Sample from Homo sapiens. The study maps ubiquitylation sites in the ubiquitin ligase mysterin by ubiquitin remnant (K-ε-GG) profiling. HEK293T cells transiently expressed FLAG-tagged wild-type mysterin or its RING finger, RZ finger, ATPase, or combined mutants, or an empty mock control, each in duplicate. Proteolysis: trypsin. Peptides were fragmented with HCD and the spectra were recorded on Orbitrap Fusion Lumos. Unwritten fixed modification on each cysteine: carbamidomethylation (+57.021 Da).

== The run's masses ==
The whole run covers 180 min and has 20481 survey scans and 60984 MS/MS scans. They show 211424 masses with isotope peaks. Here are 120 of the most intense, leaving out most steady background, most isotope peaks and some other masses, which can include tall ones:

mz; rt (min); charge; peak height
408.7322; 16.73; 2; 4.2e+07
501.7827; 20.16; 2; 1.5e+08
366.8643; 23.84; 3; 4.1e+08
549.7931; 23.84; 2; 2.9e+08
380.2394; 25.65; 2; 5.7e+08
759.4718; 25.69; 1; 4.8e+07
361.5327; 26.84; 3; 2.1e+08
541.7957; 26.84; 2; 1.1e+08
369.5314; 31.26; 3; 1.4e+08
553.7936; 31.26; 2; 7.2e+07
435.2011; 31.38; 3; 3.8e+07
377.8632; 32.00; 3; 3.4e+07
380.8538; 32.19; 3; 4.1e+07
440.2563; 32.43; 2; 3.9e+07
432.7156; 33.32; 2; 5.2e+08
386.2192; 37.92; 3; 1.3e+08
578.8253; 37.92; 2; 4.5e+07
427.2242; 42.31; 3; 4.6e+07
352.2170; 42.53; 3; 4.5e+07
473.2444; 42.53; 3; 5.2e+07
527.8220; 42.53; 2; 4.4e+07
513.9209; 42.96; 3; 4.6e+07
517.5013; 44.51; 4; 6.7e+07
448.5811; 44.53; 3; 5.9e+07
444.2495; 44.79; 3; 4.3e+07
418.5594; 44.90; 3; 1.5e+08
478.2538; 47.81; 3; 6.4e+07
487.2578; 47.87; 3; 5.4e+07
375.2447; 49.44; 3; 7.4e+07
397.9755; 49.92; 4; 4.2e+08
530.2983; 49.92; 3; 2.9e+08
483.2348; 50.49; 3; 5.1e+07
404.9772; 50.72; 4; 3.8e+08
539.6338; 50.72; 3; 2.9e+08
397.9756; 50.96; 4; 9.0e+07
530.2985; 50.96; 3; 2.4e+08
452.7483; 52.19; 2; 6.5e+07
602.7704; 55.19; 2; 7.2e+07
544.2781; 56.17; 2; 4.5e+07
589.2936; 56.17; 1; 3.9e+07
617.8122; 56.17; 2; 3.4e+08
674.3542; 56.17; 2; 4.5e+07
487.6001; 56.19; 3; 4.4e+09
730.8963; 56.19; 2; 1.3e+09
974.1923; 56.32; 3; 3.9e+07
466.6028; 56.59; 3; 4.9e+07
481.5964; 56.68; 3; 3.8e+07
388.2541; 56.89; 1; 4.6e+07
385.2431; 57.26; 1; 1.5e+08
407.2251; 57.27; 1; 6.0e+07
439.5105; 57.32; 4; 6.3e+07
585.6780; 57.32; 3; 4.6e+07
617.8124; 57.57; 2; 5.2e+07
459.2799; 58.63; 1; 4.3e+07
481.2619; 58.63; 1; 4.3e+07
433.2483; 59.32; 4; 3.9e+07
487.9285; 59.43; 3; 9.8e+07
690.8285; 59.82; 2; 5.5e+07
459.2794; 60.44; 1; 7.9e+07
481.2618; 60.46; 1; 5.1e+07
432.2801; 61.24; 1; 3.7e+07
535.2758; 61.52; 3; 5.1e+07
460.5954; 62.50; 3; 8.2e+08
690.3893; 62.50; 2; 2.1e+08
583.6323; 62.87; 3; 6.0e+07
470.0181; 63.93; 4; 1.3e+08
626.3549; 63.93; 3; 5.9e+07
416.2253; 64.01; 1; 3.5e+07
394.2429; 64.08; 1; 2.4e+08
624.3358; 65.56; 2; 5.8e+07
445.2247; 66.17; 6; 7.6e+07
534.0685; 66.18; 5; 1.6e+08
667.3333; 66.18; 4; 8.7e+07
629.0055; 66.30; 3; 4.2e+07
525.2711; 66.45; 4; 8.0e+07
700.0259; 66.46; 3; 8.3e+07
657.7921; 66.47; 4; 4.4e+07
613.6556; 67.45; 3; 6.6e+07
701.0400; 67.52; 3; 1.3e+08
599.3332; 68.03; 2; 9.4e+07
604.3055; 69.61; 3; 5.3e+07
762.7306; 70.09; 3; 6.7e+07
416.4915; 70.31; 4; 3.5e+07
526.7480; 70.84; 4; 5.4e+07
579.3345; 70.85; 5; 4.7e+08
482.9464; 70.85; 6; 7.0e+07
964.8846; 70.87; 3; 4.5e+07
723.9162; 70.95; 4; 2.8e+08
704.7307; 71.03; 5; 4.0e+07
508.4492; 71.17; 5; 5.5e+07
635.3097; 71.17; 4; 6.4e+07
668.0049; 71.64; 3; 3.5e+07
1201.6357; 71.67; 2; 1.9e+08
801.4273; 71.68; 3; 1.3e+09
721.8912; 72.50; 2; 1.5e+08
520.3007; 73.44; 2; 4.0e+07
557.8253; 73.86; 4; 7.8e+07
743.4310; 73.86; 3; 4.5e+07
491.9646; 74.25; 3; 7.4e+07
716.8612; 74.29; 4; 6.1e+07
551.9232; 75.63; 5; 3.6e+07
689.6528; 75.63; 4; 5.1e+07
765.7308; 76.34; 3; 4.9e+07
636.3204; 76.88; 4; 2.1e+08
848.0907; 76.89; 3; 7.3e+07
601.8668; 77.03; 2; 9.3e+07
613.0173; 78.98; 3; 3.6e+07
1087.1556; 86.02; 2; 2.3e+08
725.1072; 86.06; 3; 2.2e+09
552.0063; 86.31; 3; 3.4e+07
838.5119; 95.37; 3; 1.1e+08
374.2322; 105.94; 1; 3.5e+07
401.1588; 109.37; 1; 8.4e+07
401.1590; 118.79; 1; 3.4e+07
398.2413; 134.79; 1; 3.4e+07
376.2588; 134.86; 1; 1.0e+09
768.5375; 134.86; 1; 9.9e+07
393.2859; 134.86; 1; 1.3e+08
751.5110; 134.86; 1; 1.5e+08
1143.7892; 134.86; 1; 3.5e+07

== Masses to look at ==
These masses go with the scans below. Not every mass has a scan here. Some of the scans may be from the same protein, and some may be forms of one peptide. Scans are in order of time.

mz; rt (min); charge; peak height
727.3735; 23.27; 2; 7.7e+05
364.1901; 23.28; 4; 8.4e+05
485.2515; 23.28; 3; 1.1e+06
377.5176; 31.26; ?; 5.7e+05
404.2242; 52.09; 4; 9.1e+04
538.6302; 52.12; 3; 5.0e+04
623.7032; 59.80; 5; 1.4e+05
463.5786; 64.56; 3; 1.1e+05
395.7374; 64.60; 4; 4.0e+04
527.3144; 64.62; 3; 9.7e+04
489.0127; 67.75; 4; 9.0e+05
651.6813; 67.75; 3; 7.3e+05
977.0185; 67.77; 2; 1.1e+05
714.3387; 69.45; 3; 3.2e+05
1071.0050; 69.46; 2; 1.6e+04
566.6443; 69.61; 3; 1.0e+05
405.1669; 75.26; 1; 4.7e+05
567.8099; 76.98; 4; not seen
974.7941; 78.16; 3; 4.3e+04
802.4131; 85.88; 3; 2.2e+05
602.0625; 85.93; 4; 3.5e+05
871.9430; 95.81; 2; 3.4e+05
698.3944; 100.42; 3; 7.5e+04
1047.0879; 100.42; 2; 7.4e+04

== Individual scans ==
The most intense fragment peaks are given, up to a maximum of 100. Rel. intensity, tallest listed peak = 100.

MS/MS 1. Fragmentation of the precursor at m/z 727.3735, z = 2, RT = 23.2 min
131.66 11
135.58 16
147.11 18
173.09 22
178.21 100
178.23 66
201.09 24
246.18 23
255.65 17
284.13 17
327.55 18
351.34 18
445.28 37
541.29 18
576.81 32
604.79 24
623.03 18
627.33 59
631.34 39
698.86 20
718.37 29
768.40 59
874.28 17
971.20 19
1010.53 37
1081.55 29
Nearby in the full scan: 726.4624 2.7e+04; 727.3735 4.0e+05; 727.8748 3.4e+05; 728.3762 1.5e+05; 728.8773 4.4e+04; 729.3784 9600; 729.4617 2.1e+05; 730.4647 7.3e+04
Matched peaks:
- y11++, 627.33
- y7, 768.40
- y6, 631.34
- y8, 1010.53
- y4, 445.28
- y10++, 576.81
- prec-H2O++, 718.37
- b2, 201.09
- b11++, 604.79
- y2, 246.18
- a2, 173.09
- y9++, 541.29
- y1, 147.11
- b3-H2O, 284.13
Putative peptide: AETAAK[GG]HGEAQVK
Confidence: very strong
From: Phosphoglycerate mutase 1 (PGAM1, P18669) (or a close relative)

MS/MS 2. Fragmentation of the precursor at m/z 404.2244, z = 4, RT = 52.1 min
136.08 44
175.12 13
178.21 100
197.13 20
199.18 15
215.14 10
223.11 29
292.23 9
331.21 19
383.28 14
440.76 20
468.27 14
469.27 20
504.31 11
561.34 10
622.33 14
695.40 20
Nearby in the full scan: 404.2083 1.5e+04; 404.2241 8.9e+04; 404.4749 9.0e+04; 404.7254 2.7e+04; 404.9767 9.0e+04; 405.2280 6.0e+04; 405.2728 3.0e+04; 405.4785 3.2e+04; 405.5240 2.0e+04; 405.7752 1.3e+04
Matched peaks:
- immonium Y, 136.08
- y6, 695.40
- y7++, 469.27
- y3, 331.21
- y4, 468.27
- y1, 175.12
- y9++, 561.34
- a2, 215.14
Putative peptide: EISYAIK[GG]NIHGVR
Confidence: very strong
From: Dynamin-2 (DNM2, P50570)

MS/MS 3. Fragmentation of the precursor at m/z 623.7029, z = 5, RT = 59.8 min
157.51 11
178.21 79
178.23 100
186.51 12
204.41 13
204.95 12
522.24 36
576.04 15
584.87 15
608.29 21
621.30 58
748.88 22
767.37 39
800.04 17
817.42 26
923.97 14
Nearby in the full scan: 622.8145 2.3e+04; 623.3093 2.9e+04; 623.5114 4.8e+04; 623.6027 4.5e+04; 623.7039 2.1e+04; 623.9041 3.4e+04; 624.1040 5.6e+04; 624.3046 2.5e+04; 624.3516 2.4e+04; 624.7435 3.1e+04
Matched peaks:
- b5, 621.30
- y18+++, 767.37
- b4, 522.24
- y12++, 817.42
- y11++, 748.88
Putative peptide: RSYDVPPPPMEPDHPFYSNISK[GG]DRR
Confidence: weak
From: Phosphoglycerate mutase 1 (PGAM1, P18669) (or a close relative), if the peptide is right

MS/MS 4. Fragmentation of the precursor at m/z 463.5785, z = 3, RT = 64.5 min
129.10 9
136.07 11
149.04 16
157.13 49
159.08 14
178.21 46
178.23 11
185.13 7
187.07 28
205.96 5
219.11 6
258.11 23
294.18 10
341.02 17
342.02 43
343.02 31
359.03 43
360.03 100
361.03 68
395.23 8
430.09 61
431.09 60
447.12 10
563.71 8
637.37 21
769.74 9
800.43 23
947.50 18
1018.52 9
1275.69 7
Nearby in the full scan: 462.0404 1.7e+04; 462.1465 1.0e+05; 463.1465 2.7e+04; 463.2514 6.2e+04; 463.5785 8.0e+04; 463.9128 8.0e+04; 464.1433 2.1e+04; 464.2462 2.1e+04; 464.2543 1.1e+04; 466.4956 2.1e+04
Matched peaks:
- a2, 157.13
- int DAA, 258.11
- y5, 800.43
- y4, 637.37
- y6, 947.50
- immonium Y, 136.07
- y2, 294.18
- y1-H2O, 129.10
- y3, 395.23
- b2, 185.13
Putative peptide: ALDAAFYK[GG]TFK
Confidence: very strong
From: RNA-binding protein RO60 (RO60, P10155)

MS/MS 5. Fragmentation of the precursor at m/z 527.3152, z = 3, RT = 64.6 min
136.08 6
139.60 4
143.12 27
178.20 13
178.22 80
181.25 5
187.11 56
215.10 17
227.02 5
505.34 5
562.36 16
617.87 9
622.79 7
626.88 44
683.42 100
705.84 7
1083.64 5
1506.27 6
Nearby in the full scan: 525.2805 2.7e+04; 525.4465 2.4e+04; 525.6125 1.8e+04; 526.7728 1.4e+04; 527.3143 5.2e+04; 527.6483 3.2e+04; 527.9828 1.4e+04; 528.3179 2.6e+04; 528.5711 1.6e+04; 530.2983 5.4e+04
Matched peaks:
- y10++, 683.42
- a2, 187.11
- y9++, 626.88
- b2, 215.10
- y8++, 562.36
- y9-H2O++, 617.87
- y7++, 505.34
Putative peptide: DVLENK[GG]LLPLRR
Confidence: strong
From: Dynamin-2 (DNM2, P50570) (or a close relative)

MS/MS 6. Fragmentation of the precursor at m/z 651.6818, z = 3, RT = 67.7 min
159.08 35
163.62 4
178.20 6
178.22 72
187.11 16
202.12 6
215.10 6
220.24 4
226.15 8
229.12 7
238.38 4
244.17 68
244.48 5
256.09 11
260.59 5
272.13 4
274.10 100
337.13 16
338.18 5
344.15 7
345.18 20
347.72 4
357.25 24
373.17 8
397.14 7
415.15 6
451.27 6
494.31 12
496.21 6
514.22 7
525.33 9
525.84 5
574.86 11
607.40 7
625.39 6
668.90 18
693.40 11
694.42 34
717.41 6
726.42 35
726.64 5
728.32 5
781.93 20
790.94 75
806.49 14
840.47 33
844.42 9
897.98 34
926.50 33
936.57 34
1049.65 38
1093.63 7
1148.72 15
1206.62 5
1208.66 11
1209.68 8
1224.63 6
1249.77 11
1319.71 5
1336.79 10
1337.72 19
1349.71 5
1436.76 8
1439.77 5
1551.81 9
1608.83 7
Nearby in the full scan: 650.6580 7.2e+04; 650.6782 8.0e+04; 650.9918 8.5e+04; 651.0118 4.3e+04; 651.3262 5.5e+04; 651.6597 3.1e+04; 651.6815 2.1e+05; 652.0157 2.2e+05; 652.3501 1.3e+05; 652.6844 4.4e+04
Matched peaks:
- b3, 274.10
- y13++, 790.94
- y2, 244.17
- y8, 1049.65
- y12++, 726.42
- b2, 159.08
- y15++, 897.98
- y7, 936.57
- y6, 694.42
- y16++, 926.50
- y14++, 840.47
- y3, 357.25
- a4, 345.18
- y13-H2O++, 781.93
- y11++, 668.90
- int DV-CO, 187.11
- y9, 1148.72
- y4, 494.31
- b3-H2O, 256.09
- y10, 1249.77
- y9++, 574.86
- y11, 1336.79
- y8++, 525.33
- b4, 373.17
- y2-H2O, 226.15
- int DVE, 344.15
- y5, 607.40
- int VE, 229.12
- int DV, 215.10
- int SLHL, 451.27
- y10++, 625.39
- y12-H2O++, 717.41
- int SLH, 338.18
- y6++, 347.72
- int GDV, 272.13
Putative peptide: TGDVEDSTVLK[GG]SLHLPK
Confidence: very strong
From: FAS-associated factor 1 (FAF1, Q9UNN5)

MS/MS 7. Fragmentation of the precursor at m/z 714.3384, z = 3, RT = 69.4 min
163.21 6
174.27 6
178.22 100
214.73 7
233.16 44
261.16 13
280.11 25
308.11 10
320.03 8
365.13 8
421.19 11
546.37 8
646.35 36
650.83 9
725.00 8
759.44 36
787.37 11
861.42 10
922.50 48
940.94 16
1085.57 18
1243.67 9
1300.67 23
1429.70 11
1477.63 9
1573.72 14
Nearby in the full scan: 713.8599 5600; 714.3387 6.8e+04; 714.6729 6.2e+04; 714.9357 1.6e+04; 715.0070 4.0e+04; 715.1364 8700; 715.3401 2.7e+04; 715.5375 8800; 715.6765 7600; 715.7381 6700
Matched peaks:
- y6, 922.50
- a2, 233.16
- y4, 646.35
- y5, 759.44
- int CF-CO, 280.11
- y10, 1300.67
- y7, 1085.57
- y15++, 940.94
- b2, 261.16
- y13++, 787.37
- y11, 1429.70
- b3, 421.19
- int CF, 308.11
- b13-H2O, 1477.63
- y10++, 650.83
Putative peptide: FLCFGSEGGTYYIK[GG]EQK
Confidence: very strong
From: RNA-binding protein RO60 (RO60, P10155)

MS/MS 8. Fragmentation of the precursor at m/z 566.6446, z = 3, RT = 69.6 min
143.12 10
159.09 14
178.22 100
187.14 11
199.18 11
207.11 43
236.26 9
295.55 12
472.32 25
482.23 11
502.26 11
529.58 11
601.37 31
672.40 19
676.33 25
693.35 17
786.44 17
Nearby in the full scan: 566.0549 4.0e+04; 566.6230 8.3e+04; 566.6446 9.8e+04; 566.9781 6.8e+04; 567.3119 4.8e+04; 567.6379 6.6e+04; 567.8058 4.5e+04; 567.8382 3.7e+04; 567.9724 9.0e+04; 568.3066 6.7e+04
Matched peaks:
- y5, 601.37
- y4, 472.32
- y6, 672.40
- y7, 786.44
- b3-H2O, 482.23
Putative peptide: EQK[GG]LGLENAEALIR
Confidence: strong
From: RNA-binding protein RO60 (RO60, P10155)

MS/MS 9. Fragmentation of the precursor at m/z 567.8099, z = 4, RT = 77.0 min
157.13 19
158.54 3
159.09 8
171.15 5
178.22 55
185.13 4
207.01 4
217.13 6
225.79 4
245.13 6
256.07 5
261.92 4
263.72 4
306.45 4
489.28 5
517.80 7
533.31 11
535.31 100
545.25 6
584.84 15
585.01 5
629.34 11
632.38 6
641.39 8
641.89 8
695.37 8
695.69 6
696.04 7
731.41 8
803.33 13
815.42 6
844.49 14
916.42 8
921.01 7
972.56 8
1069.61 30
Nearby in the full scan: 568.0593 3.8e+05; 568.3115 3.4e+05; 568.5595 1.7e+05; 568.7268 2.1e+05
Matched peaks:
- y8++, 535.31
- y8, 1069.61
- a2, 157.13
- y9++, 584.84
- y6, 844.49
- int PFWNEE, 803.33
- y7, 972.56
- immonium W, 159.09
- y10++ 13C, 641.89
- y5, 731.41
- y10++, 641.39
- y16+++, 695.37
- int PF-CO, 217.13
- int PFWN, 545.25
- y10-H2O++, 632.38
- int PF, 245.13
- y4, 489.28
- b2, 185.13
Putative peptide: ALPFWNEEIVPQIK[GG]EGKR
Confidence: moderate
Alternative assignments: ALPFWNEEIVPQIKEGK[GG]R, very weak
The site of the modification is ambiguous.
From: Phosphoglycerate mutase 1 (PGAM1, P18669) (or a close relative)

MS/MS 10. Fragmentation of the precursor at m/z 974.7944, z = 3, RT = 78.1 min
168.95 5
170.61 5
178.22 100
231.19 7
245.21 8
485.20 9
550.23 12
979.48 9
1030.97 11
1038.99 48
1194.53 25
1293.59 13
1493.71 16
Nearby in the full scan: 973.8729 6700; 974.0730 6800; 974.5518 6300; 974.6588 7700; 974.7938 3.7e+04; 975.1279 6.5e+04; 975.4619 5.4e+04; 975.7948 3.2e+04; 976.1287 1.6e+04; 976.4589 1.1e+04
Matched peaks:
- y17++, 1038.99
- y8, 1194.53
- y11, 1493.71
- y9, 1293.59
- y4, 550.23
- int PGNSE, 485.20
Putative peptide: MTANSVLEPGNSEVSLVCEK[GG]LCNEK
Confidence: weak
From: RNA-binding protein RO60 (RO60, P10155), if the peptide is right

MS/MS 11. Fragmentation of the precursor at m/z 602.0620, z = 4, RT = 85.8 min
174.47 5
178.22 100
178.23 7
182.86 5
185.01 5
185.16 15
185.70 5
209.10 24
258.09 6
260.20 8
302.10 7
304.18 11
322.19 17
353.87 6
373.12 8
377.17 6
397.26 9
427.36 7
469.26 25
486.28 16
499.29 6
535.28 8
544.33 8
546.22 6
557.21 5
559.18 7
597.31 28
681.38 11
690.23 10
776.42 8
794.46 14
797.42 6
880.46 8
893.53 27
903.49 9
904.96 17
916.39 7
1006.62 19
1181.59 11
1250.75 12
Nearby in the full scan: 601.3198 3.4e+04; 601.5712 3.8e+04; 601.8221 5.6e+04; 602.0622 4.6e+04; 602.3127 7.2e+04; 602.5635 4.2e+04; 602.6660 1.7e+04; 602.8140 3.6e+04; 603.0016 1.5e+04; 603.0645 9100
Matched peaks:
- b5, 597.31
- y7, 893.53
- b4, 469.26
- b2, 209.10
- y8, 1006.62
- b3, 322.19
- y15++, 904.96
- y6, 794.46
- y10, 1250.75
- b3-H2O, 304.18
- y5, 681.38
- y3, 397.26
- int PCD, 373.12
- y13++, 776.42
- y2, 260.20
- y4, 544.33
- int DGE, 302.10
- int PCDGE, 559.18
- int PC, 258.09
Putative peptide: HALFQPCDGEMIIVLHFHLK
Confidence: very strong
From: FACT complex subunit SPT16 (SUPT16H, Q9Y5B9)

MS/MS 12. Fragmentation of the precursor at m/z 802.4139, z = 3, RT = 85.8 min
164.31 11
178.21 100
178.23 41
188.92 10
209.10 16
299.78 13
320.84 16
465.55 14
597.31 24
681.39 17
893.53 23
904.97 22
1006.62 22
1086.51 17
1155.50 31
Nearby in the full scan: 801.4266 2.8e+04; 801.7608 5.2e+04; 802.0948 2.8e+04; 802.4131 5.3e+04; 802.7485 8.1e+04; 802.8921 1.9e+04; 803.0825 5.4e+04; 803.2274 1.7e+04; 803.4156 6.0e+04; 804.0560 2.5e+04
The same neutral mass as scan 11, at another charge and at about the same time. Shared peaks include that scan's b2, b5, y5, y7, y8 and y15++.
Matched peaks:
- b10, 1155.50
- b5, 597.31
- y7, 893.53
- y8, 1006.62
- y15++, 904.97
- y5, 681.39
- b2, 209.10
Putative peptide: HALFQPCDGEMIIVLHFHLK
Confidence: strong
From: FACT complex subunit SPT16 (SUPT16H, Q9Y5B9)

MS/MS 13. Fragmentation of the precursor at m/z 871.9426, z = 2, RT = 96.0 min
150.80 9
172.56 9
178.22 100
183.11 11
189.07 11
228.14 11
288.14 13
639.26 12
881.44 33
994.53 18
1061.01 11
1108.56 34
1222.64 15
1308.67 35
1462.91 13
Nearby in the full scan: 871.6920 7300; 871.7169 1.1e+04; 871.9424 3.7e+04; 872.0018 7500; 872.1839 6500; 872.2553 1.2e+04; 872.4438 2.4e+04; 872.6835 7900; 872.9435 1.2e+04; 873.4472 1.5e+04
Matched peaks:
- y12, 1308.67
- y10, 1108.56
- y8, 881.44
- y9, 994.53
- b3, 288.14
- int IN, 228.14
- b2, 189.07
Putative peptide: GMVFSINLGFSDLTNK
Confidence: strong
From: FACT complex subunit SPT16 (SUPT16H, Q9Y5B9)

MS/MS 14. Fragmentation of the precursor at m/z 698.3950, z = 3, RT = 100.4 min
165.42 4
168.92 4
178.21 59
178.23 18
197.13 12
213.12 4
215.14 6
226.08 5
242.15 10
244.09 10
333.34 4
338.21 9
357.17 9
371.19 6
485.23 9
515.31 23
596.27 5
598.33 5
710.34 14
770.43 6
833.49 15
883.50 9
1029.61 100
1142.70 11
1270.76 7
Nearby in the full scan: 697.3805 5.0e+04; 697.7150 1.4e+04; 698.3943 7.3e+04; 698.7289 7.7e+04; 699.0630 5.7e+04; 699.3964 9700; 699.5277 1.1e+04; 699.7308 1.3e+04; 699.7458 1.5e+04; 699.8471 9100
Matched peaks:
- y8, 1029.61
- y8++, 515.31
- y6, 833.49
- b6, 710.34
- a2, 197.13
- y9, 1142.70
- int LQ, 242.15
- int EN, 244.09
- int NELQ, 485.23
- b3, 338.21
- int LEN, 357.17
- y10, 1270.76
- int ELQ, 371.19
- int EN-H2O, 226.08
Putative peptide: [Gln->pyro-Glu]-QILENELQIPVSK[GG]MLLK
Confidence: moderate
Alternative assignments: [Gln->pyro-Glu]-QILENELQIPVSKMLLK[GG], very weak
The site of the modification is ambiguous.
From: FAS-associated factor 1 (FAF1, Q9UNN5)

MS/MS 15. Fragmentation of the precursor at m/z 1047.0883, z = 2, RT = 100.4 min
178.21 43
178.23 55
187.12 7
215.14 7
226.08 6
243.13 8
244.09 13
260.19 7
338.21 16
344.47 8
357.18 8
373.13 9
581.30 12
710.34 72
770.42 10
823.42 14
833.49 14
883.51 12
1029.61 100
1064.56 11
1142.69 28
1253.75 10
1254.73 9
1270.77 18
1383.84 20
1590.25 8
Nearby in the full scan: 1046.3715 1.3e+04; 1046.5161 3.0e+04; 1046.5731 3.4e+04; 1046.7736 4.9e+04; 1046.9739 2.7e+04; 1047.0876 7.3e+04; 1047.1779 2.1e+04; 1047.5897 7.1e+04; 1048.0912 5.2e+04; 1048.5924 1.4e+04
Matched peaks:
- y8, 1029.61
- b6, 710.34
- y9, 1142.69
- y11, 1383.84
- y10, 1270.77
- b3, 338.21
- y6, 833.49
- b7, 823.42
- int EN, 244.09
- b5, 581.30
- b9, 1064.56
- y10-NH3, 1253.75
- int PVSK[GG]ML, 770.42
- int ENE, 373.13
- int LEN, 357.18
- int LE, 243.13
- y2, 260.19
- int EN-H2O, 226.08
Putative peptide: [Gln->pyro-Glu]-QILENELQIPVSK[GG]MLLK
Confidence: very strong
From: FAS-associated factor 1 (FAF1, Q9UNN5)

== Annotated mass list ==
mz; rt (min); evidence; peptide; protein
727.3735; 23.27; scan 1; AETAAK[GG]HGEAQVK; PGAM1 (or a close relative)
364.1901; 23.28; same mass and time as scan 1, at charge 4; AETAAK[GG]HGEAQVK; PGAM1 (or a close relative)
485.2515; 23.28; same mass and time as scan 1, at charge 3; AETAAK[GG]HGEAQVK; PGAM1 (or a close relative)
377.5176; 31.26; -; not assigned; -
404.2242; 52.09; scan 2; EISYAIK[GG]NIHGVR; DNM2
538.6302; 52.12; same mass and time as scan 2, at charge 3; EISYAIK[GG]NIHGVR; DNM2
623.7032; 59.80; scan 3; RSYDVPPPPMEPDHPFYSNISK[GG]DRR (uncertain); PGAM1 (or a close relative), if the peptide is right
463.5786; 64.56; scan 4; ALDAAFYK[GG]TFK; RO60
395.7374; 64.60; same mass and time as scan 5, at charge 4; DVLENK[GG]LLPLRR; DNM2 (or a close relative)
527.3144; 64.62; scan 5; DVLENK[GG]LLPLRR; DNM2 (or a close relative)
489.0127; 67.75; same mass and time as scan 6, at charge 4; TGDVEDSTVLK[GG]SLHLPK; FAF1
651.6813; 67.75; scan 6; TGDVEDSTVLK[GG]SLHLPK; FAF1
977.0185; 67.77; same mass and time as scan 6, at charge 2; TGDVEDSTVLK[GG]SLHLPK; FAF1
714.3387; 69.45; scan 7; FLCFGSEGGTYYIK[GG]EQK; RO60
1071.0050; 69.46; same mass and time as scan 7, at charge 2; FLCFGSEGGTYYIK[GG]EQK; RO60
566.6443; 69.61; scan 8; EQK[GG]LGLENAEALIR; RO60
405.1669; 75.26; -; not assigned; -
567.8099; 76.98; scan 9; ALPFWNEEIVPQIK[GG]EGKR (site uncertain); PGAM1 (or a close relative)
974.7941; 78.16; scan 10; MTANSVLEPGNSEVSLVCEK[GG]LCNEK (uncertain); RO60, if the peptide is right
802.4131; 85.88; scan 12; HALFQPCDGEMIIVLHFHLK; SUPT16H
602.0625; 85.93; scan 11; HALFQPCDGEMIIVLHFHLK; SUPT16H
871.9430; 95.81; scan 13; GMVFSINLGFSDLTNK; SUPT16H
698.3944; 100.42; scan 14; [Gln->pyro-Glu]-QILENELQIPVSK[GG]MLLK (site uncertain); FAF1
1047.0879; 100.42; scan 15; [Gln->pyro-Glu]-QILENELQIPVSK[GG]MLLK; FAF1

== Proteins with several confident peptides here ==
- Scans 1 and 9: 2 peptides of Phosphoglycerate mutase 1 (PGAM1, P18669). These scans cover residues 101-113 and 163-180 of its 254 residues. Each could also come from a close relative. Scan 3 may belong here too.
- Scans 2 and 5: 2 peptides of Dynamin-2 (DNM2, P50570). These scans cover residues 218-229 and 387-399 of its 870 residues. 1 of the peptides could also come from a close relative.
- Scans 4, 7 and 8: 3 peptides of RNA-binding protein RO60 (RO60, P10155). These scans cover residues 36-63 and 352-362 of its 538 residues. Scan 10 may belong here too.
- Scans 6, 14 and 15: 2 peptides of FAS-associated factor 1 (FAF1, Q9UNN5). These scans cover residues 127-143 and 147-163 of its 650 residues.
- Scans 11, 12 and 13: 2 peptides of FACT complex subunit SPT16 (SUPT16H, Q9Y5B9). These scans cover residues 374-389 and 706-725 of its 1047 residues.